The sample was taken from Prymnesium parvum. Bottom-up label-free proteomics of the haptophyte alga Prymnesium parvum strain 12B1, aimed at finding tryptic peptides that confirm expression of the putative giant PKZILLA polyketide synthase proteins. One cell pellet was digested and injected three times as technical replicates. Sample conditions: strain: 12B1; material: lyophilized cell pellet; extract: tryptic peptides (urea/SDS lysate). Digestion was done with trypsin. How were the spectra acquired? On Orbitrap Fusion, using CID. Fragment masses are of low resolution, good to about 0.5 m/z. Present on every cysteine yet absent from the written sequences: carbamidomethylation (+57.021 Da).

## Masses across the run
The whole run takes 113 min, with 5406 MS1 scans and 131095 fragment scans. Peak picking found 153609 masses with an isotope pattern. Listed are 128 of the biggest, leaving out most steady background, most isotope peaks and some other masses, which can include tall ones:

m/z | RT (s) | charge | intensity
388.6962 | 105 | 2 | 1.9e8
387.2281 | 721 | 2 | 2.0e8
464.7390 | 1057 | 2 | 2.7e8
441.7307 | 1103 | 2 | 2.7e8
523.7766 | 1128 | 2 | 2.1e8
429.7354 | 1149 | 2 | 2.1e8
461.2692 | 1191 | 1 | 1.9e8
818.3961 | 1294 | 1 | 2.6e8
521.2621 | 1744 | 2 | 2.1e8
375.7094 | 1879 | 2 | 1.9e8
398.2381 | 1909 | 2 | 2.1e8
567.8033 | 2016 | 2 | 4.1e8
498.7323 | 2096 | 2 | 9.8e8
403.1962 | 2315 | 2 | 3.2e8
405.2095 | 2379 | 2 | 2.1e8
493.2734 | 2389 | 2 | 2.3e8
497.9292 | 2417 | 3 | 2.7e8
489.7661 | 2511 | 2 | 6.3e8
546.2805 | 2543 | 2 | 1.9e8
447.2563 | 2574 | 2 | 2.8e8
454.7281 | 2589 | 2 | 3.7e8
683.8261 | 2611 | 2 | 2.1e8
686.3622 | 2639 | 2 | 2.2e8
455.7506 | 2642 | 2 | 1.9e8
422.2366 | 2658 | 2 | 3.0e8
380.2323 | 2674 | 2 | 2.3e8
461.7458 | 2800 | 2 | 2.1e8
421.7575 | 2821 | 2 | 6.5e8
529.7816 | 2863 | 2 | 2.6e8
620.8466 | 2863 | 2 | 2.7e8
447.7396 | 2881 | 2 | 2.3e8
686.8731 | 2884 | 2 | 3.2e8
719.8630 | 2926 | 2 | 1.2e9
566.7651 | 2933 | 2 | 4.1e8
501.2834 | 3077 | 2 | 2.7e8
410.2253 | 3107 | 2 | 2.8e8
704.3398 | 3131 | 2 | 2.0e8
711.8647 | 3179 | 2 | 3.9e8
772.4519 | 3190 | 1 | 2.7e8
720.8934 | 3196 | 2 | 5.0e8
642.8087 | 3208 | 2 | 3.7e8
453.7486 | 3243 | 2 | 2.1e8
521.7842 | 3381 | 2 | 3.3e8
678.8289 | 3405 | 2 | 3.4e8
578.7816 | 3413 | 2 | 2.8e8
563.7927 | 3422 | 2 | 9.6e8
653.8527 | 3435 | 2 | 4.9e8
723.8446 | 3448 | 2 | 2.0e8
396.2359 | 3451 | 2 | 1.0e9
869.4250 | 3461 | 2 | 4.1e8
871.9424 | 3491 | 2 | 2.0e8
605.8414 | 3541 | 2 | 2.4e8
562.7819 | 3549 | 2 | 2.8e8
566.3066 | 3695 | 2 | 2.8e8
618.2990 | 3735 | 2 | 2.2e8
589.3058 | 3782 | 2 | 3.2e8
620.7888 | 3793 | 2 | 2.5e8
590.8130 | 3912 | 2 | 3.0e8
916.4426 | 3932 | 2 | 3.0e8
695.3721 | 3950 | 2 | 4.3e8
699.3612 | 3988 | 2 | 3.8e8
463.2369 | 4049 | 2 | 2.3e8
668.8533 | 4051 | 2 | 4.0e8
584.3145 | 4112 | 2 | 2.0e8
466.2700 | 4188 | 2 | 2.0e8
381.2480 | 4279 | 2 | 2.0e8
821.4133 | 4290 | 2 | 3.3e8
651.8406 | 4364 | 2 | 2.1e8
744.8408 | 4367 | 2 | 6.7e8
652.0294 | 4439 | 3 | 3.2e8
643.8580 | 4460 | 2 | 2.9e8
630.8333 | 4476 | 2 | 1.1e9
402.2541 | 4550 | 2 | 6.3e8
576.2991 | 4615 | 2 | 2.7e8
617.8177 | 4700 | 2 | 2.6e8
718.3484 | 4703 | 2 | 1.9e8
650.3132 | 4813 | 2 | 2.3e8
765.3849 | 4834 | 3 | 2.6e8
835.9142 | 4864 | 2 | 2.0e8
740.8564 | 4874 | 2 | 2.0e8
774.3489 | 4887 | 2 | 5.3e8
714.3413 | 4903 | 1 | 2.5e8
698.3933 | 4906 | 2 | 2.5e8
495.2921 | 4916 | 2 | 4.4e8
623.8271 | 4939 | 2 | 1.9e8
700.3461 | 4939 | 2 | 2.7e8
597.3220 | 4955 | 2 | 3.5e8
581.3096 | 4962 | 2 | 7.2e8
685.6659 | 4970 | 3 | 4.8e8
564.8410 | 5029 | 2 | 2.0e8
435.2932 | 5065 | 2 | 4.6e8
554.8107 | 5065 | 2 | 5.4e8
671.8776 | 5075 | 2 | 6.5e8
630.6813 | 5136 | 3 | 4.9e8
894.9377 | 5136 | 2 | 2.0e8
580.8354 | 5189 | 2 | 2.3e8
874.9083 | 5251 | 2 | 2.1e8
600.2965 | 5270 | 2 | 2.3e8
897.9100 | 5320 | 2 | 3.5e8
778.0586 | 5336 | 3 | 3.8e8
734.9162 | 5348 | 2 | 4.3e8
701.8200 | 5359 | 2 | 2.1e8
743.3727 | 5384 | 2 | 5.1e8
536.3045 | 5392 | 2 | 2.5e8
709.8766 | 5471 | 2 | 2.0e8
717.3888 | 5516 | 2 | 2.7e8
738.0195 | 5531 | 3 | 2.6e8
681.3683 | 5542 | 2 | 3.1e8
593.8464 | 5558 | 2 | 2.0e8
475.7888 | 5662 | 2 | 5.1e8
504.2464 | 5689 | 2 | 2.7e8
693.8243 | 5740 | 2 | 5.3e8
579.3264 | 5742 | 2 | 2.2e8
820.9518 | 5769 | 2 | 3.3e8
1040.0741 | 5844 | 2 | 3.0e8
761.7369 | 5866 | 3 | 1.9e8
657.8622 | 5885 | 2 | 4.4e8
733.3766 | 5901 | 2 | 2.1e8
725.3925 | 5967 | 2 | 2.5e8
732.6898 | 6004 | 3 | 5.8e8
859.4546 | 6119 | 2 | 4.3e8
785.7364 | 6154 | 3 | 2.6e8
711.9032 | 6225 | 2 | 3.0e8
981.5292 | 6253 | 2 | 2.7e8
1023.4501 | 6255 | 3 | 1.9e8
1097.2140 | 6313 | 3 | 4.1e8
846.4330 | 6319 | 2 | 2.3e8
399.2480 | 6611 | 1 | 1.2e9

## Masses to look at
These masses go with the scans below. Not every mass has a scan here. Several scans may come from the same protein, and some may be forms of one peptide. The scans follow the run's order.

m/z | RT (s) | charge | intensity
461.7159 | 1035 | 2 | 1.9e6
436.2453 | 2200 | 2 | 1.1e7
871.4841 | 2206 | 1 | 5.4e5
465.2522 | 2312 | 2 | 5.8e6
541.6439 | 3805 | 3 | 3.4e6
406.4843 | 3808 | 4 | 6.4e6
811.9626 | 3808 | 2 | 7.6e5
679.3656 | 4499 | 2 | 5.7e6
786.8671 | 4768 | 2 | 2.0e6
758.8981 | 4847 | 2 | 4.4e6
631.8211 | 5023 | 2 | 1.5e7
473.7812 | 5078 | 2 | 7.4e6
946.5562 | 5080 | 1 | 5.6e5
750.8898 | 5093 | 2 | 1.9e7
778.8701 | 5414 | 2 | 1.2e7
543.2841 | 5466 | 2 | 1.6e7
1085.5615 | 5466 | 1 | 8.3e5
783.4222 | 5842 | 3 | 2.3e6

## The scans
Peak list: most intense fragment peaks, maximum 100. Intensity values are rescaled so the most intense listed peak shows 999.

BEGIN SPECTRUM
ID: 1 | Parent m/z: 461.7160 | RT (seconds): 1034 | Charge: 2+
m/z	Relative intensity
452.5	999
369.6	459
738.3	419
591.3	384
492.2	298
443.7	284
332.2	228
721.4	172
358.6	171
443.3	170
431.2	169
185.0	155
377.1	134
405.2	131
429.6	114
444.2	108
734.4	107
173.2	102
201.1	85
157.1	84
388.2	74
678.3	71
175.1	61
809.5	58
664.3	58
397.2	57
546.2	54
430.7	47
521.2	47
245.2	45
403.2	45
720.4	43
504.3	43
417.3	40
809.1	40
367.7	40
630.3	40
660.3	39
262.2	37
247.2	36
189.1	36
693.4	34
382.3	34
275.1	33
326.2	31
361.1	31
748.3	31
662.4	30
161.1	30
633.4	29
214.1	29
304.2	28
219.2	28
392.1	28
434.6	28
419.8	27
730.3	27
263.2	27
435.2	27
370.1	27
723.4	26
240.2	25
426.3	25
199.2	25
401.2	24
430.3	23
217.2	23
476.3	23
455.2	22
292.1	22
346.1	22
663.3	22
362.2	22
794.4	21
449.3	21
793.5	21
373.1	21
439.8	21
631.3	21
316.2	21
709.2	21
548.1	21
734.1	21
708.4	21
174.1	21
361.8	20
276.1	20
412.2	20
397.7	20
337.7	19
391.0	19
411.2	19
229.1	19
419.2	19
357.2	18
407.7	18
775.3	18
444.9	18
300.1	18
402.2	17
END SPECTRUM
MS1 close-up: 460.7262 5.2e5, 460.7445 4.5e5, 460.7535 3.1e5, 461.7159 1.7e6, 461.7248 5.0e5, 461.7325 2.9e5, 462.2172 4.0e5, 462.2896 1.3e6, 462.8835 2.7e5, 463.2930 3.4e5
Interpreted peaks: 452.5 (precursor-H2O²⁺), 369.6 (y6²⁺), 738.3 (y6), 591.3 (y5), 492.2 (y4), 332.2 (b3), 431.2 (b4), 185.0 (b2), 377.1 (y3), 405.2 (y7²⁺), 157.1 (y1-H2O or a2), 175.1 (y1), 546.2 (b5), 748.3 (b7), 633.4 (b6), 304.2 (a3), 730.3 (b7-H2O)
Possible identities: {"LAM(+15.99)VDSDR": "very strong"}
Source protein: Isocitrate dehydrogenase (NADP(+)) (AB1Y20_004663, A0AB34IZW7)

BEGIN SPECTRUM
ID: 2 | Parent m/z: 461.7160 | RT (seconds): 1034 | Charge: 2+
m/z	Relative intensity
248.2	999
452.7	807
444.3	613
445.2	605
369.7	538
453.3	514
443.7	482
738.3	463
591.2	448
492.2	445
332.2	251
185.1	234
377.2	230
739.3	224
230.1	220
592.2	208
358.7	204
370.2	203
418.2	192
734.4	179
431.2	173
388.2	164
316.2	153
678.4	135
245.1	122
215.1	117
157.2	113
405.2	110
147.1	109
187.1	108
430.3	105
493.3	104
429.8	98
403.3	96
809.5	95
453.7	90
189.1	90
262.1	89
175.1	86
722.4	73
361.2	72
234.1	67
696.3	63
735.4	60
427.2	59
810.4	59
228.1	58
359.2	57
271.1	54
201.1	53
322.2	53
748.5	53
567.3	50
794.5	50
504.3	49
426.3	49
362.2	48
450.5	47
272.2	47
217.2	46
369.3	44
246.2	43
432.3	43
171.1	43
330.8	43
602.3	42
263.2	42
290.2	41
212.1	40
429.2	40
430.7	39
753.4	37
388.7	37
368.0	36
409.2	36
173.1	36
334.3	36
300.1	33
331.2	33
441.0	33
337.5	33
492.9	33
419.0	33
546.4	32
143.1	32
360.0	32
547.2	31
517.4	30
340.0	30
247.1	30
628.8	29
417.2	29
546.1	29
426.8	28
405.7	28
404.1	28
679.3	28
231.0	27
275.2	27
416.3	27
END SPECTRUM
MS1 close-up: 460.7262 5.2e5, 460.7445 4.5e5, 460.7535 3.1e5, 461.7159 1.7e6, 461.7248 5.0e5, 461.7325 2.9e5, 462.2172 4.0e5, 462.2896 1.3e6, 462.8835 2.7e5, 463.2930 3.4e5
The same precursor as scan 1 and at about the same time. Shared peaks include scan 1's b4, y1, y3, y4, y5, y6, y6²⁺ and y7²⁺.
Interpreted peaks: 452.7 (precursor-H2O²⁺), 369.7 (y6²⁺), 738.3 (y6), 591.2 (y5), 492.2 (y4), 332.2 (b3), 185.1 (b2), 377.2 (y3), 739.3 (y6 iso1), 592.2 (y5 iso1), 431.2 (b4), 157.2 (a2), 405.2 (y7²⁺), 403.3 (a4), 809.5 (y7), 175.1 (y1), 810.4 (y7 iso1), 359.2 (y3-H2O), 432.3 (b4 iso1), 290.2 (y2)
Possible identities: {"LAM(+15.99)VDSDR": "very strong"}
Source protein: Isocitrate dehydrogenase (NADP(+)) (AB1Y20_004663, A0AB34IZW7)

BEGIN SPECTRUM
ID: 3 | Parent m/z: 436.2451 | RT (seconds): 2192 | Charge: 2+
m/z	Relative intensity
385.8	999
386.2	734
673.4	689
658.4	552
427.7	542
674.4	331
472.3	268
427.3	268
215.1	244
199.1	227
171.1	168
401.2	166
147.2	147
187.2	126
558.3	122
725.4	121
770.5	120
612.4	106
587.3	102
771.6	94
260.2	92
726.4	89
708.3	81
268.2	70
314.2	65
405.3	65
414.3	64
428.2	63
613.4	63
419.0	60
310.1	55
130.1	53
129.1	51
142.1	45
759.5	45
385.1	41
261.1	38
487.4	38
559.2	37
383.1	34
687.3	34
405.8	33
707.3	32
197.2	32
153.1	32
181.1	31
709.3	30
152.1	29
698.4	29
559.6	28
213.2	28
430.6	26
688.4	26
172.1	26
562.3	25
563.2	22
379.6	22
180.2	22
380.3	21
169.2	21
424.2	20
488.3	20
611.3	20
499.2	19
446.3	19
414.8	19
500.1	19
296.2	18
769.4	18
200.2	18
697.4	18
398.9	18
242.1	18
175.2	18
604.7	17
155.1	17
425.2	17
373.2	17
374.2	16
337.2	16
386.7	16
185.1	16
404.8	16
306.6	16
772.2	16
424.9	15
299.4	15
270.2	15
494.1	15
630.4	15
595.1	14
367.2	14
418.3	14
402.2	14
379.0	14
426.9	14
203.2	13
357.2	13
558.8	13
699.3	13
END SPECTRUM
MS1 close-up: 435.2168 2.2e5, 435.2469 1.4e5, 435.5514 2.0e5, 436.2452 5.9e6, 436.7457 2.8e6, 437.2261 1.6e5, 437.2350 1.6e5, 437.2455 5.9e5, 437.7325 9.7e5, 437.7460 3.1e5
Interpreted peaks: 385.8 (y7²⁺), 673.4 (y6), 427.7 (precursor-H2O²⁺), 674.4 (y6 iso1), 199.1 (b2), 171.1 (a2), 147.2 (y1), 558.3 (y5), 725.4 (b7), 770.5 (y7), 612.4 (b6), 260.2 (y2), 708.3 (b7-NH3), 314.2 (b3), 130.1 (y1-NH3), 129.1 (y1-H2O), 487.4 (y4), 707.3 (b7-H2O), 181.1 (b2-H2O), 709.3 (b7-NH3 iso1)
Possible identities: {"TPDANIIK": "very strong"}
Source protein: Isocitrate dehydrogenase (NADP(+)) (AB1Y20_004663, A0AB34IZW7)

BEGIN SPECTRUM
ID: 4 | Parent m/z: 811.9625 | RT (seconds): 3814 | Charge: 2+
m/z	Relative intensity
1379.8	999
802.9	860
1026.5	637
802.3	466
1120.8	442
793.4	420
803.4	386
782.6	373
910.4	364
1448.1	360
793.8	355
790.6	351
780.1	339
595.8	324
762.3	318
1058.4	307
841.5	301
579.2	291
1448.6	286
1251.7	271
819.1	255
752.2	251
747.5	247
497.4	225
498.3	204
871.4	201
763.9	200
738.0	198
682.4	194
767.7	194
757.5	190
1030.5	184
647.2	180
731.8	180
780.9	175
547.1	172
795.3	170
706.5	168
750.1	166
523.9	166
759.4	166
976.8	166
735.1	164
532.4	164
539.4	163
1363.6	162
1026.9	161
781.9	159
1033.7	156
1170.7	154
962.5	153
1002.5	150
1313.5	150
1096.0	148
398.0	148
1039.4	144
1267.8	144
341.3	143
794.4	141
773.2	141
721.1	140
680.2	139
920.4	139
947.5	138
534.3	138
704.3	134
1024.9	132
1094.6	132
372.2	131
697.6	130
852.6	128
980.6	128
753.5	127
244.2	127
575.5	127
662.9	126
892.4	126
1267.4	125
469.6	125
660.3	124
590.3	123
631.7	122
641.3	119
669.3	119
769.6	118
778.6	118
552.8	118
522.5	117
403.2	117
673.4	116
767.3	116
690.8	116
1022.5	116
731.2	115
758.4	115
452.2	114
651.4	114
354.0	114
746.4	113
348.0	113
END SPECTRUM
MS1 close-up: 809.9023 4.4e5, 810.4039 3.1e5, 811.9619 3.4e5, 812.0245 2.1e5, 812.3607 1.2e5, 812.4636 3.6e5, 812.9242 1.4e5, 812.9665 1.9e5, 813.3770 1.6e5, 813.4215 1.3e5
Interpreted peaks: 1379.8 (b13), 802.9 (precursor-H2O²⁺), 1120.8 (y11), 782.6 (y7), 841.5 (b8), 976.8 (y9), 1033.7 (y10), 1267.8 (y12), 372.2 (y3), 244.2 (y2), 590.3 (b5)
Possible identities: {"IELFSGGHPVTLKPK": "very strong"}
Source protein: Isocitrate dehydrogenase (NADP(+)) (AB1Y20_004663, A0AB34IZW7)

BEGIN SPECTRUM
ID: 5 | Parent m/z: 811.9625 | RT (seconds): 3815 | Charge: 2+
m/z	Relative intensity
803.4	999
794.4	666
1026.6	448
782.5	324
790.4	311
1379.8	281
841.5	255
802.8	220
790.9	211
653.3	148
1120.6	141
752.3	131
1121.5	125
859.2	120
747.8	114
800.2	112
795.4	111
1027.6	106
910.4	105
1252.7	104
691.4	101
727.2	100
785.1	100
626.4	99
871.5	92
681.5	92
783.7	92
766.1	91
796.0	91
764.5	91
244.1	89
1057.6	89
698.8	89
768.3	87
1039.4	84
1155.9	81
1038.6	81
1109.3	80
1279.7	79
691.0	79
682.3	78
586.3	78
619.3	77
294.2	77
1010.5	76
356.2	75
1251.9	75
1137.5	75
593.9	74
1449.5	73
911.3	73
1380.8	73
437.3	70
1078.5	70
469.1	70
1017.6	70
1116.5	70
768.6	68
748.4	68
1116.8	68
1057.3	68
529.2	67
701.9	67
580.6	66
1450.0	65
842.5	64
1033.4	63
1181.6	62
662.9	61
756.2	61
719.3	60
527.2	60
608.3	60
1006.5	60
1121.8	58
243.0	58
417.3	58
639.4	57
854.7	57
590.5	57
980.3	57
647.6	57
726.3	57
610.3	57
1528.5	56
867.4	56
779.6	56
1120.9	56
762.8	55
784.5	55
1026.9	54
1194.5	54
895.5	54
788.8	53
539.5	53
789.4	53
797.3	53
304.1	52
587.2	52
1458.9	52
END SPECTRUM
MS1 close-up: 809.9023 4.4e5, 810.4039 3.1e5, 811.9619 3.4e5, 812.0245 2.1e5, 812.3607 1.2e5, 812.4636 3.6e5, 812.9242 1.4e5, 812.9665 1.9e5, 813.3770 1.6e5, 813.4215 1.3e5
Same precursor as scan 4 and at about the same time. Shared peaks include that scan's b5, b8, b13, y2 and y7.
Interpreted peaks: 803.4 (precursor-H2O²⁺), 782.5 (y7), 1379.8 (b13), 841.5 (b8), 1120.6 (y11 or b11-H2O), 910.4 (a9), 626.4 (b12²⁺), 783.7 (y7 iso1), 764.5 (y7-H2O), 244.1 (y2), 586.3 (y5), 619.3 (a6), 356.2 (b3), 1251.9 (b12), 842.5 (b8 iso1), 243.0 (b2), 590.5 (b5), 1458.9 (b14-H2O)
Possible identities: {"IELFSGGHPVTLKPK": "very strong"}
Source protein: Isocitrate dehydrogenase (NADP(+)) (AB1Y20_004663, A0AB34IZW7)

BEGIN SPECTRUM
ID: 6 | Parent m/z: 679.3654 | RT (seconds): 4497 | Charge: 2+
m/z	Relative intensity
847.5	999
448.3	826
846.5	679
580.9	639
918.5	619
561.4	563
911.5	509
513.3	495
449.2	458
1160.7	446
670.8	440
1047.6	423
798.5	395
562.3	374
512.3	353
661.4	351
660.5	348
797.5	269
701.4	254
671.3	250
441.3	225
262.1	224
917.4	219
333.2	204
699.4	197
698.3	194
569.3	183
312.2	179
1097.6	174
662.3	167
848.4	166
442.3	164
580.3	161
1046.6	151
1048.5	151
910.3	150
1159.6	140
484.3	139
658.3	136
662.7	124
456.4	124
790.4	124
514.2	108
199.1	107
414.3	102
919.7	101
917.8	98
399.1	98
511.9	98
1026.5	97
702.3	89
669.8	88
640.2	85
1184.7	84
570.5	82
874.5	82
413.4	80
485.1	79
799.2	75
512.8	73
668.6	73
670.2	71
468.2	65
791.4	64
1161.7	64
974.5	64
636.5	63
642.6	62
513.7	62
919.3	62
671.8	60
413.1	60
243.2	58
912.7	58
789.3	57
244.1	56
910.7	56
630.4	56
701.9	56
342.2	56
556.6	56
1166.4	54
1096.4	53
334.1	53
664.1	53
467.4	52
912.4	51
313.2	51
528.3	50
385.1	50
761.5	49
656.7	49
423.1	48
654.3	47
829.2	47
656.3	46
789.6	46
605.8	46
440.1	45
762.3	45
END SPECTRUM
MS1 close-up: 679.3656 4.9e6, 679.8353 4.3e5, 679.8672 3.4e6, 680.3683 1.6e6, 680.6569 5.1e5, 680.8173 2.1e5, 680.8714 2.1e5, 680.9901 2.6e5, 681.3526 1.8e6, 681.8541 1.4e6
Interpreted peaks: 448.3 (y4), 846.5 (y8), 561.4 (y5), 670.8 (precursor-H2O²⁺), 512.3 (b5), 660.5 (y6), 797.5 (b8), 441.3 (b4), 262.1 (y2), 917.4 (y9), 333.2 (y3), 698.3 (b7), 569.3 (b6), 312.2 (b3), 580.3 (y11²⁺), 1046.6 (y10), 1159.6 (y11), 484.3 (a5), 199.1 (b2), 570.5 (b6 iso1), 910.7 (b9), 789.6 (y7)
Possible identities: {"VVLEAGEVIDASR": "very strong"}
Source protein: Isocitrate dehydrogenase (NADP(+)) (AB1Y20_004663, A0AB34IZW7)

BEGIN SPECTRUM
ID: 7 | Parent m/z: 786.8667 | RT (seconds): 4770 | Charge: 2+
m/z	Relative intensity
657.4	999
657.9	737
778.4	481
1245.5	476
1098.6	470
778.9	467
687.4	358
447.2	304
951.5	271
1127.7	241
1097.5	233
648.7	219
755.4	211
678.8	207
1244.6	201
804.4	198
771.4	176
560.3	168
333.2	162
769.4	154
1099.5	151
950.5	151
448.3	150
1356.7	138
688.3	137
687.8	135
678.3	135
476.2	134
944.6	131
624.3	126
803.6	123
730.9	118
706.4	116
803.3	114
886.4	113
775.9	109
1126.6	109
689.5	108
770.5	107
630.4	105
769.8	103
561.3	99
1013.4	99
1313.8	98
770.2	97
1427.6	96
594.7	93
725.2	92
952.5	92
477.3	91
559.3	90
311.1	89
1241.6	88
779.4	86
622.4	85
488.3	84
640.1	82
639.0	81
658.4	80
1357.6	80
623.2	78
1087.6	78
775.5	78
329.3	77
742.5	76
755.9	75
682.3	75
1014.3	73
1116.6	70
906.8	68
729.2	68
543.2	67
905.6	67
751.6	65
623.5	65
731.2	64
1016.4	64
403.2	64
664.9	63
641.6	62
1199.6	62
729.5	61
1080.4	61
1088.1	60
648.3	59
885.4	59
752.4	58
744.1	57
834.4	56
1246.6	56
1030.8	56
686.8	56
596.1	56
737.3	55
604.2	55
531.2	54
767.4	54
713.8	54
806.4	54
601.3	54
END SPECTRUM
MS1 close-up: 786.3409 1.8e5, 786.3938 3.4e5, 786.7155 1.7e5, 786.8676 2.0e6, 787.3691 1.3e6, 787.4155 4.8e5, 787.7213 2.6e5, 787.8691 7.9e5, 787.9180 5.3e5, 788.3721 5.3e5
Interpreted peaks: 447.2 (y4), 1097.5 (y9), 1244.6 (y10), 560.3 (y5), 333.2 (y3), 950.5 (y8), 688.3 (y6), 476.2 (b4), 803.3 (y7), 1126.6 (b9), 1013.4 (b8), 311.1 (b3-H2O), 329.3 (b3), 1014.3 (b8 iso1), 543.2 (y5-NH3), 1080.4 (y9-NH3), 885.4 (b7), 752.4 (b6-H2O), 686.8 (y11²⁺)
Possible identities: {"LSQFFM(+15.99)DQINDAK": "very strong"}
Source protein: Isocitrate dehydrogenase (NADP(+)) (AB1Y20_004663, A0AB34IZW7)

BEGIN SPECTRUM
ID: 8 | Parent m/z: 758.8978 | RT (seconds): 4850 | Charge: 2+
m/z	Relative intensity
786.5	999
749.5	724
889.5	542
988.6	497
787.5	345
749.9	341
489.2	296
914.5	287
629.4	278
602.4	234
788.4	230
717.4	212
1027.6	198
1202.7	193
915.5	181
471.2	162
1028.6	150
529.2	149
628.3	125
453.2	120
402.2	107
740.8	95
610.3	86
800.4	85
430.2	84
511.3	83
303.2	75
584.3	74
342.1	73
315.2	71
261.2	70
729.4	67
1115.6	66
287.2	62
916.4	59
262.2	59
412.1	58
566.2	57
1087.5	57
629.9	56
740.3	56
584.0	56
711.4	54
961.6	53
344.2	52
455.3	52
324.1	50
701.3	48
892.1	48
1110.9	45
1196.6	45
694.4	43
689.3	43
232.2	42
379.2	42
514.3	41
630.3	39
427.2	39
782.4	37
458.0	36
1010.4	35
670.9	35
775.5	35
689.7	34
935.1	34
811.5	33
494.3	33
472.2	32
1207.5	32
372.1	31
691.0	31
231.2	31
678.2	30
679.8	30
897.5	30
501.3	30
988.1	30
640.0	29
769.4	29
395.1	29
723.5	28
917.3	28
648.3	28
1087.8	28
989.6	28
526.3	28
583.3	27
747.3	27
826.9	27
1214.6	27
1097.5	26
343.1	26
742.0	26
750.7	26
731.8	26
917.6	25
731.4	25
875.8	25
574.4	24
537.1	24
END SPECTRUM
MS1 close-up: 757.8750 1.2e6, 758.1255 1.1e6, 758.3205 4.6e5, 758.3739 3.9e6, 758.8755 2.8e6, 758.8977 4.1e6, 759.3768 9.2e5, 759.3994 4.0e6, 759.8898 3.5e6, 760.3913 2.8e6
Interpreted peaks: 749.5 (precursor-H2O²⁺), 889.5 (y9), 988.6 (y10), 489.2 (y5), 602.4 (y6), 788.4 (y8), 717.4 (y7), 1202.7 (y12), 471.2 (y5-H2O), 1028.6 (b11), 529.2 (b6), 628.3 (b7), 402.2 (y4 or a5), 610.3 (b7-H2O), 800.4 (b9), 430.2 (b5), 511.3 (b6-H2O), 303.2 (y3), 584.3 (y6-H2O), 315.2 (b4), 729.4 (b8), 1115.6 (b12), 287.2 (a4), 412.1 (b5-H2O), 711.4 (b8-H2O), 1196.6 (b13-H2O), 232.2 (y2), 782.4 (b9-H2O), 897.5 (b10-H2O), 501.3 (a6), 989.6 (y10 iso1), 1214.6 (b13), 1097.5 (b12-H2O)
Possible identities: {"SAGVDVVTADISVAGR": "very strong"}
Source protein: Isocitrate dehydrogenase (NADP(+)) (AB1Y20_004663, A0AB34IZW7)

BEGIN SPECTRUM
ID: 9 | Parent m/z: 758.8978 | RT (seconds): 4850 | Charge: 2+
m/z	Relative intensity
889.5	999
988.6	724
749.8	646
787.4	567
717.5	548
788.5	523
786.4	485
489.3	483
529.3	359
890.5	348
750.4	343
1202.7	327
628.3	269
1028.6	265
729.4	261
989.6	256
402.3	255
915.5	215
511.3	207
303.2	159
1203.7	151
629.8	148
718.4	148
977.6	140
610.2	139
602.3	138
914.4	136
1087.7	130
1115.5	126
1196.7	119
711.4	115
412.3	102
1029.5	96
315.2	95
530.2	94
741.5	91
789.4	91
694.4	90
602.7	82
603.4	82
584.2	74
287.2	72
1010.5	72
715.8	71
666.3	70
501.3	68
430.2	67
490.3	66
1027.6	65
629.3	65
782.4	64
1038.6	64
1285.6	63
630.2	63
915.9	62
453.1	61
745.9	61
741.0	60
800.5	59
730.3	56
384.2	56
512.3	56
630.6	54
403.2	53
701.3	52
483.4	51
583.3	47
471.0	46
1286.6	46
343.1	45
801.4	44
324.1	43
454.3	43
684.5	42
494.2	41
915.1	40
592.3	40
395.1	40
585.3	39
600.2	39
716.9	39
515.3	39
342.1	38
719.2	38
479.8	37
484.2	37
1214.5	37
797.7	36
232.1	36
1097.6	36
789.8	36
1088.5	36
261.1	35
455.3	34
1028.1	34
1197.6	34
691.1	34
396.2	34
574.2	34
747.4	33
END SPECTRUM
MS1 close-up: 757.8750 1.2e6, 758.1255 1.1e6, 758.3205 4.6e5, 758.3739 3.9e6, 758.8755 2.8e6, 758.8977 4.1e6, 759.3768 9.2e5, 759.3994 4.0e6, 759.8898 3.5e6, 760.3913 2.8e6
Same precursor as scan 8 and at about the same time. The peaks in common include that scan's b12, y3, y5, y7, y8, y9, y10 and y12.
Interpreted peaks: 889.5 (y9), 988.6 (y10), 749.8 (precursor-H2O²⁺), 717.5 (y7), 788.5 (y8), 489.3 (y5), 529.3 (b6), 890.5 (y9 iso1), 1202.7 (y12), 628.3 (b7), 1028.6 (b11), 729.4 (b8), 989.6 (y10 iso1), 402.3 (y4), 915.5 (b10), 511.3 (b6-H2O), 303.2 (y3), 1203.7 (y12 iso1), 718.4 (y7 iso1), 610.2 (b7-H2O), 602.3 (y6 or y12²⁺), 1087.7 (y11), 1115.5 (b12), 1196.7 (b13-H2O), 711.4 (b8-H2O), 412.3 (b5-H2O), 1029.5 (b11 iso1), 315.2 (b4), 530.2 (b6 iso1), 789.4 (y8 iso1), 287.2 (a4), 1010.5 (b11-H2O), 501.3 (a6), 430.2 (b5), 490.3 (y5 iso1), 629.3 (b7 iso1), 782.4 (b9-H2O), 1285.6 (b14), 800.5 (b9), 730.3 (b8 iso1), 512.3 (b6-H2O iso1), 403.2 (y4 iso1), 1286.6 (b14 iso1), 1097.6 (b12-H2O), 1088.5 (y11 iso1), 1197.6 (b13-H2O iso1)
Possible identities: {"SAGVDVVTADISVAGR": "very strong"}
Source protein: Isocitrate dehydrogenase (NADP(+)) (AB1Y20_004663, A0AB34IZW7)

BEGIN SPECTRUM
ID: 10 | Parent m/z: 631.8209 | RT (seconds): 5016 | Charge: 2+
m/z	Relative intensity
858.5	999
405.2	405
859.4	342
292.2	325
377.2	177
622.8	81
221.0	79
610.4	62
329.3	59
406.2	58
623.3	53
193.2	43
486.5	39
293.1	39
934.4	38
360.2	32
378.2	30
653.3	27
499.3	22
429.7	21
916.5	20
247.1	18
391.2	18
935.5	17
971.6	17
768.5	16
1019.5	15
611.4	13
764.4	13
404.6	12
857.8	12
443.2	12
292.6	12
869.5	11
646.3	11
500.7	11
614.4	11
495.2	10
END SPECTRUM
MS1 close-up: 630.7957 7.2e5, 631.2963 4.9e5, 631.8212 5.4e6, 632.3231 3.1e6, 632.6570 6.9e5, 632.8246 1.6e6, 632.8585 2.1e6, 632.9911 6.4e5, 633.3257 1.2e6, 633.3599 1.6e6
Interpreted peaks: 858.5 (y8), 405.2 (b4), 859.4 (y8 iso1), 292.2 (b3), 377.2 (a4), 622.8 (precursor-H2O²⁺), 221.0 (b2), 406.2 (b4 iso1), 193.2 (a2), 486.5 (y9²⁺), 499.3 (y5), 429.7 (y8²⁺), 1019.5 (b10), 764.4 (b7)
Possible identities: {"GYAIPDFPASPK": "very strong"}
Source protein: Isocitrate dehydrogenase (NADP(+)) (AB1Y20_004663, A0AB34IZW7)

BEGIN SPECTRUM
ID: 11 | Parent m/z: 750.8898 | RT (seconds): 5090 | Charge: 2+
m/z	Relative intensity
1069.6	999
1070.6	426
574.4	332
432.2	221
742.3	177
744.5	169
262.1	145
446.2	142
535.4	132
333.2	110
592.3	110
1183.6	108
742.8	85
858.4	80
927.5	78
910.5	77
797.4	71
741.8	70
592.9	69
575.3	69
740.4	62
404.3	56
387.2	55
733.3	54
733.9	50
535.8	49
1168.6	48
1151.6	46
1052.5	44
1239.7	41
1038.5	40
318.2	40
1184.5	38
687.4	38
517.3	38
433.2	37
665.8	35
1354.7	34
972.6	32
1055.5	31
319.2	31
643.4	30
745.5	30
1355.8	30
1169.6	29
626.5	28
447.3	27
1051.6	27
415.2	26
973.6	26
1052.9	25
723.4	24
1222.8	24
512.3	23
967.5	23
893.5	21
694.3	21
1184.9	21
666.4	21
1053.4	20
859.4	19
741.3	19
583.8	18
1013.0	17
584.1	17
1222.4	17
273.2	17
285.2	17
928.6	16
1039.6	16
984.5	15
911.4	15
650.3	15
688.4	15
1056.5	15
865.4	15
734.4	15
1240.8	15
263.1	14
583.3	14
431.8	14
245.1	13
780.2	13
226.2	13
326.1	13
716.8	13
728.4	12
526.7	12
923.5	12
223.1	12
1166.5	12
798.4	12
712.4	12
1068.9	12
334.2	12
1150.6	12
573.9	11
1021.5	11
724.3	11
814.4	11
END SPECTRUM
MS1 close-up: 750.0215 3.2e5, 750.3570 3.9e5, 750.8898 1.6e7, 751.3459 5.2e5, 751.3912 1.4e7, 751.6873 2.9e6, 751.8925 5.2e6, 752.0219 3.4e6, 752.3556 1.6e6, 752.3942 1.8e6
Interpreted peaks: 1069.6 (y11), 1070.6 (y11 iso1), 574.4 (y6), 432.2 (b4), 744.5 (y8), 262.1 (y2), 446.2 (y4), 535.4 (y11²⁺), 333.2 (y3), 592.3 (y12²⁺), 1183.6 (y12), 742.8 (precursor-NH3²⁺), 858.4 (y9), 927.5 (b9), 910.5 (b9-NH3), 797.4 (b8-NH3), 575.3 (y6 iso1), 740.4 (b7-NH3), 404.3 (a4), 1168.6 (b12), 1151.6 (b12-NH3), 1052.5 (y11-NH3), 1239.7 (b13), 1038.5 (b11-NH3), 318.2 (b3), 1184.5 (y12 iso1), 687.4 (y7), 517.3 (y5), 433.2 (b4 iso1), 665.8 (y13²⁺), 1354.7 (b14), 972.6 (y10), 1055.5 (b11), 643.4 (b6), 745.5 (y8 iso1), 1355.8 (b14 iso1), 1169.6 (b12 iso1), 447.3 (y4 iso1), 1051.6 (y11-H2O), 415.2 (b4-NH3), 512.3 (b5-NH3), 967.5 (b10-NH3), 694.3 (y14²⁺), 859.4 (y9 iso1), 741.3 (b7-NH3 iso1), 928.6 (b9 iso1), 1039.6 (b11-NH3 iso1), 911.4 (b9-NH3 iso1), 688.4 (y7 iso1), 1056.5 (b11 iso1), 1240.8 (b13 iso1), 798.4 (b8-NH3 iso1)
Possible identities: {"LGFNPNNGIGALADK": "very strong"}
Source protein: Isocitrate dehydrogenase (NADP(+)) (AB1Y20_004663, A0AB34IZW7)

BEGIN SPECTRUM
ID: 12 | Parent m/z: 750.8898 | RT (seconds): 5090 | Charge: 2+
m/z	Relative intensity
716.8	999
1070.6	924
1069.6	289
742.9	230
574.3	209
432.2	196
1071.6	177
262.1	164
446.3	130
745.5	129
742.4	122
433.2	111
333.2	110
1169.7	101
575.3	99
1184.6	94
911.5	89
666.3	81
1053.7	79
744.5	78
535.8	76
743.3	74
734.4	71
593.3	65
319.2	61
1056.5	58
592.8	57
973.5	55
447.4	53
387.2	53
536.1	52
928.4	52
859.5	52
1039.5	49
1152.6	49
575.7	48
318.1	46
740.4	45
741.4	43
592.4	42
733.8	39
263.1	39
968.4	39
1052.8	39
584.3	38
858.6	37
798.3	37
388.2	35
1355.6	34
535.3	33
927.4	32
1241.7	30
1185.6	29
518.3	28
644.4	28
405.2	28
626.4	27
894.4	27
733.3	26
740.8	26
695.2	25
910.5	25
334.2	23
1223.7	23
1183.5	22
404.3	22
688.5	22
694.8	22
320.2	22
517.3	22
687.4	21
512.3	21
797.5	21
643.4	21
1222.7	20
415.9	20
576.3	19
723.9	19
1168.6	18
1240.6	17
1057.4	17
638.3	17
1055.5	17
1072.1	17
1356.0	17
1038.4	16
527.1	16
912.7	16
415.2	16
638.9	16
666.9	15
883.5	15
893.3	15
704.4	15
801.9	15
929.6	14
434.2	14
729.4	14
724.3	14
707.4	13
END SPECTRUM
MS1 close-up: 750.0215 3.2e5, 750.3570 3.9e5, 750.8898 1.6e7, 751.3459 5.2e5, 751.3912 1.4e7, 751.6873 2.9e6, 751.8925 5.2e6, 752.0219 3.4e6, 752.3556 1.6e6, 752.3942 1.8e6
The same precursor as scan 11 and at about the same time. Recurring here: scan 11's y6, y7, y8, y9, y11, y11²⁺, y12²⁺ and y13²⁺.
Interpreted peaks: 1069.6 (y11), 574.3 (y6), 432.2 (b4), 262.1 (y2), 446.3 (y4), 333.2 (y3), 575.3 (y6 iso1), 666.3 (y13²⁺), 744.5 (y8), 447.4 (y4 iso1), 318.1 (b3), 740.4 (b7-NH3), 592.4 (y12²⁺), 858.6 (y9), 535.3 (y11²⁺), 927.4 (b9), 626.4 (b6-NH3), 910.5 (b9-NH3), 404.3 (a4), 517.3 (y5), 687.4 (y7), 512.3 (b5-NH3), 643.4 (b6), 1222.7 (b13-NH3), 1168.6 (b12), 1055.5 (b11)
Possible identities: {"LGFNPNNGIGALADK": "very strong"}
Source protein: Isocitrate dehydrogenase (NADP(+)) (AB1Y20_004663, A0AB34IZW7)

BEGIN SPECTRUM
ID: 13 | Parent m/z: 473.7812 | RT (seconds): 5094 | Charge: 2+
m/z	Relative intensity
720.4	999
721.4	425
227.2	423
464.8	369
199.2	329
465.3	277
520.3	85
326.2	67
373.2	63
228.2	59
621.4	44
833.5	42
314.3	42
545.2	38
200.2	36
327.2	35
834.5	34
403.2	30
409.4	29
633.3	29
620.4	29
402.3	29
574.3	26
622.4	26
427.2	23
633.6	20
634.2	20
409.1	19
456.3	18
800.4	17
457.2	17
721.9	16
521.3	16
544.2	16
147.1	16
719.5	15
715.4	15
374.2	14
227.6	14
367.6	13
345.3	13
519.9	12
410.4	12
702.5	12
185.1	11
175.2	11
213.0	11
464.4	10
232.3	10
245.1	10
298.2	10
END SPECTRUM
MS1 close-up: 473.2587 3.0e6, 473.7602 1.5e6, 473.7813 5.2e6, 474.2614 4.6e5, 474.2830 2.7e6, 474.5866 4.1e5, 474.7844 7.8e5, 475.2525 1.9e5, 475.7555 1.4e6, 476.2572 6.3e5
Interpreted peaks: 720.4 (y6), 721.4 (y6 iso1), 227.2 (b2), 464.8 (precursor-H2O²⁺), 199.2 (a2), 520.3 (y4), 373.2 (y3), 833.5 (y7), 314.3 (b3), 633.3 (y5), 574.3 (b5), 427.2 (b4), 521.3 (y4 iso1), 374.2 (y3 iso1)
Possible identities: {"ILSLFPEK": "very strong"}
Source protein: Isocitrate dehydrogenase (NADP(+)) (AB1Y20_004663, A0AB34IZW7)

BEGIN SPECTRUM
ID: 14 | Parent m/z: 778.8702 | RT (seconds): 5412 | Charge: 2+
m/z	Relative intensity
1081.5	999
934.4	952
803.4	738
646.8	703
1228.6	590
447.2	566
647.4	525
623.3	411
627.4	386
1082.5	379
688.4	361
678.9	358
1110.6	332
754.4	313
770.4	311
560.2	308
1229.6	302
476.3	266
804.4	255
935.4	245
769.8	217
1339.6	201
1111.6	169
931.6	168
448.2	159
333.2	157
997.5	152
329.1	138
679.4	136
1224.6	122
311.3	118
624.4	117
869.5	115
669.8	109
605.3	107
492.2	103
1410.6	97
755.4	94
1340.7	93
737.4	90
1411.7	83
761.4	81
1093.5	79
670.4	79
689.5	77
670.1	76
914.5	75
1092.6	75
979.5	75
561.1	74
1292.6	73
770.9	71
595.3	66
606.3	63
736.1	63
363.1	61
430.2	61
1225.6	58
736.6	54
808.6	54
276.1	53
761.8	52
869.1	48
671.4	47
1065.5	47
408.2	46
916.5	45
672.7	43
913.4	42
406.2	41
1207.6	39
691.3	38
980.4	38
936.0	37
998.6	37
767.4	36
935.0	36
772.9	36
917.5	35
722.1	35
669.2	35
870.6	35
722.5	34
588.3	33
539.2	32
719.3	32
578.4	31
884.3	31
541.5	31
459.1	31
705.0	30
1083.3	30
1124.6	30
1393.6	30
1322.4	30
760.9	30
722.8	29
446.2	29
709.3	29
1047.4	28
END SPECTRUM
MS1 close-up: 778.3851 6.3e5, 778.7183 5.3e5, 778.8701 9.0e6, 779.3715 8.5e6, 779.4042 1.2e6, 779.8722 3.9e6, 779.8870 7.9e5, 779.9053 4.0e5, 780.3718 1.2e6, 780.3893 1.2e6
Relative to scan 7, the neutral mass is about 15.99 Da lighter. The peaks in common include scan 7's b3, b4, y3, y4, y5, y6 and y7. Shifted by that mass: scan 7's b7 to 869.5, b8 to 997.5, b9 to 1110.6, y8 to 934.4, y9 to 1081.5.
Interpreted peaks: 1081.5 (y9), 934.4 (y8), 803.4 (y7), 1228.6 (y10), 447.2 (y4), 623.3 (b5), 1082.5 (y9 iso1), 688.4 (y6), 678.9 (y11²⁺), 1110.6 (b9), 754.4 (b6), 560.2 (y5), 1229.6 (y10 iso1), 476.3 (b4), 804.4 (y7 iso1), 769.8 (precursor-H2O²⁺), 1339.6 (b11), 1111.6 (b9 iso1), 333.2 (y3), 997.5 (b8), 329.1 (b3), 1224.6 (b10), 311.3 (b3-H2O), 624.4 (b5 iso1), 869.5 (b7), 669.8 (y11-H2O²⁺), 605.3 (b5-H2O), 1410.6 (b12), 755.4 (b6 iso1), 1340.7 (b11 iso1), 737.4 (b6-NH3), 1411.7 (b12 iso1), 1093.5 (b9-NH3), 689.5 (y6 iso1), 1092.6 (b9-H2O), 979.5 (b8-H2O), 561.1 (y5 iso1), 595.3 (a5), 430.2 (y4-NH3), 1225.6 (b10 iso1), 916.5 (y8-H2O), 1207.6 (b10-NH3), 998.6 (b8 iso1), 870.6 (b7 iso1), 722.5 (y12²⁺), 1393.6 (b12-NH3)
Possible identities: {"LSQFFMDQINDAK": "very strong"}
Source protein: Isocitrate dehydrogenase (NADP(+)) (AB1Y20_004663, A0AB34IZW7)

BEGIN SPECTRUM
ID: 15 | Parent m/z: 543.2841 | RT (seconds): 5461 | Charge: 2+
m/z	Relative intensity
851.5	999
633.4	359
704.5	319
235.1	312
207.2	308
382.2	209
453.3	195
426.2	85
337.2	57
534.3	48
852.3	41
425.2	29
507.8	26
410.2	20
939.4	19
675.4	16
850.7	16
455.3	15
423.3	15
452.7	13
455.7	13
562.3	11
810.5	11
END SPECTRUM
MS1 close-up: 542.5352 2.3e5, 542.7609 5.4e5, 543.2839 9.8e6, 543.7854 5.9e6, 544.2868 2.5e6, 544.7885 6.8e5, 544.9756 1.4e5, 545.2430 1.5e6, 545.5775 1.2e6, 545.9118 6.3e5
Interpreted peaks: 851.5 (y7), 633.4 (y5), 704.5 (y6), 235.1 (b2), 207.2 (a2), 382.2 (b3), 453.3 (b4), 426.2 (y7²⁺), 534.3 (precursor-H2O²⁺), 852.3 (y7 iso1), 425.2 (a4), 507.8 (y8²⁺), 939.4 (b8), 423.3 (y3), 810.5 (b7)
Possible identities: {"AYFAPLFEK": "very strong"}
Source protein: Isocitrate dehydrogenase (NADP(+)) (AB1Y20_004663, A0AB34IZW7)

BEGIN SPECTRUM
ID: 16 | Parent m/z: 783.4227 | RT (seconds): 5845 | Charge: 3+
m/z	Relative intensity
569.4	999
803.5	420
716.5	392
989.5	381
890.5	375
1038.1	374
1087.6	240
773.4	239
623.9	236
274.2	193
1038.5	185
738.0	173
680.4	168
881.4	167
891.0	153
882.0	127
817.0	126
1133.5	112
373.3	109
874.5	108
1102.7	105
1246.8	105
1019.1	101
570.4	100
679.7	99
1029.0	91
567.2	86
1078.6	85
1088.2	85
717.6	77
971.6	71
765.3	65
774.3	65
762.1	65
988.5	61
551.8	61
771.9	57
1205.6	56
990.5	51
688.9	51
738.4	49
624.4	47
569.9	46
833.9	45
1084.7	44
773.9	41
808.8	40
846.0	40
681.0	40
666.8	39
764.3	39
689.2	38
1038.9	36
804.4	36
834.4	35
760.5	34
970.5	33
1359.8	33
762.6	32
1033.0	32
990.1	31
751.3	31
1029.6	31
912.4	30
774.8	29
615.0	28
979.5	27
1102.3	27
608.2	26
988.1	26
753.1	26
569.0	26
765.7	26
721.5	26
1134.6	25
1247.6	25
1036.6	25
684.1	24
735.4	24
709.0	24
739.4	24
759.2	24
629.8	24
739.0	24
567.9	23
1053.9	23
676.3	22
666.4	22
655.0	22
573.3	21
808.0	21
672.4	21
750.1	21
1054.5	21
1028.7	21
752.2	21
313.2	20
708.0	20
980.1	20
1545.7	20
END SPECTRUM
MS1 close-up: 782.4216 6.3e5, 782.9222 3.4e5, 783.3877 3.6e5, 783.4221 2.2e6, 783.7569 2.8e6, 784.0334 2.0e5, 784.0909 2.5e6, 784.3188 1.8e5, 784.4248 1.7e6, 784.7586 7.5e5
Interpreted peaks: 569.4 (y5), 803.5 (y7), 716.5 (y6), 989.5 (y9), 890.5 (b17²⁺), 1038.1 (b20²⁺), 1087.6 (b21²⁺), 773.4 (b15²⁺), 623.9 (b12²⁺), 274.2 (y2), 738.0 (b14²⁺), 680.4 (b13²⁺), 881.4 (b17-H2O²⁺), 817.0 (b16²⁺), 1133.5 (b11), 373.3 (y3), 874.5 (y8), 1102.7 (y10), 1246.8 (b12), 1029.0 (b20-H2O²⁺), 567.2 (b11²⁺), 1078.6 (b21-H2O²⁺), 717.6 (y6 iso1), 971.6 (y9-H2O), 804.4 (y7 iso1), 1359.8 (b13), 1134.6 (b11 iso1), 1247.6 (b12 iso1), 735.4 (b7)
Possible identities: {"GITNLHVPSDVIIDASM(+15.99)PVVVR": "very strong"}
Source protein: Isocitrate dehydrogenase (NADP(+)) (AB1Y20_004663, A0AB34IZW7)

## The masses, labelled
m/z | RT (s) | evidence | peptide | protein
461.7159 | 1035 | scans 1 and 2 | LAM(+15.99)VDSDR | Isocitrate dehydrogenase (NADP(+)) (A0AB34IZW7)
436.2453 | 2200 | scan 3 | TPDANIIK | Isocitrate dehydrogenase (NADP(+)) (A0AB34IZW7)
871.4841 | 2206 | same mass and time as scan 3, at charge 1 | TPDANIIK | Isocitrate dehydrogenase (NADP(+)) (A0AB34IZW7)
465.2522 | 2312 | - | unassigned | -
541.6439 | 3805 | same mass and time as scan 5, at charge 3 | IELFSGGHPVTLKPK | Isocitrate dehydrogenase (NADP(+)) (A0AB34IZW7)
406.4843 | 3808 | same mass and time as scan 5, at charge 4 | IELFSGGHPVTLKPK | Isocitrate dehydrogenase (NADP(+)) (A0AB34IZW7)
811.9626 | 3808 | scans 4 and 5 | IELFSGGHPVTLKPK | Isocitrate dehydrogenase (NADP(+)) (A0AB34IZW7)
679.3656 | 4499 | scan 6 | VVLEAGEVIDASR | Isocitrate dehydrogenase (NADP(+)) (A0AB34IZW7)
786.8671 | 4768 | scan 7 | LSQFFM(+15.99)DQINDAK | Isocitrate dehydrogenase (NADP(+)) (A0AB34IZW7)
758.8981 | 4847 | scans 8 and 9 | SAGVDVVTADISVAGR | Isocitrate dehydrogenase (NADP(+)) (A0AB34IZW7)
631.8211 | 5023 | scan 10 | GYAIPDFPASPK | Isocitrate dehydrogenase (NADP(+)) (A0AB34IZW7)
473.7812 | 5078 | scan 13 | ILSLFPEK | Isocitrate dehydrogenase (NADP(+)) (A0AB34IZW7)
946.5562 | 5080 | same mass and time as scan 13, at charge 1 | ILSLFPEK | Isocitrate dehydrogenase (NADP(+)) (A0AB34IZW7)
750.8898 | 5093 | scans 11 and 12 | LGFNPNNGIGALADK | Isocitrate dehydrogenase (NADP(+)) (A0AB34IZW7)
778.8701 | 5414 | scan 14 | LSQFFMDQINDAK | Isocitrate dehydrogenase (NADP(+)) (A0AB34IZW7)
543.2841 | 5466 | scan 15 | AYFAPLFEK | Isocitrate dehydrogenase (NADP(+)) (A0AB34IZW7)
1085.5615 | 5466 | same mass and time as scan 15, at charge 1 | AYFAPLFEK | Isocitrate dehydrogenase (NADP(+)) (A0AB34IZW7)
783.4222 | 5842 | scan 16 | GITNLHVPSDVIIDASM(+15.99)PVVVR | Isocitrate dehydrogenase (NADP(+)) (A0AB34IZW7)

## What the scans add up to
- Scans 1, 2, 3, 4, 5, 6, 7, 8, 9, 10, 11, 12, 13, 14, 15 and 16: 11 peptides of Isocitrate dehydrogenase (NADP(+)) (AB1Y20_004663, A0AB34IZW7). These scans cover residues 46-69, 89-96, 118-129, 212-239, 245-257, 286-294, 302-316 and 342-371 of its 746 residues.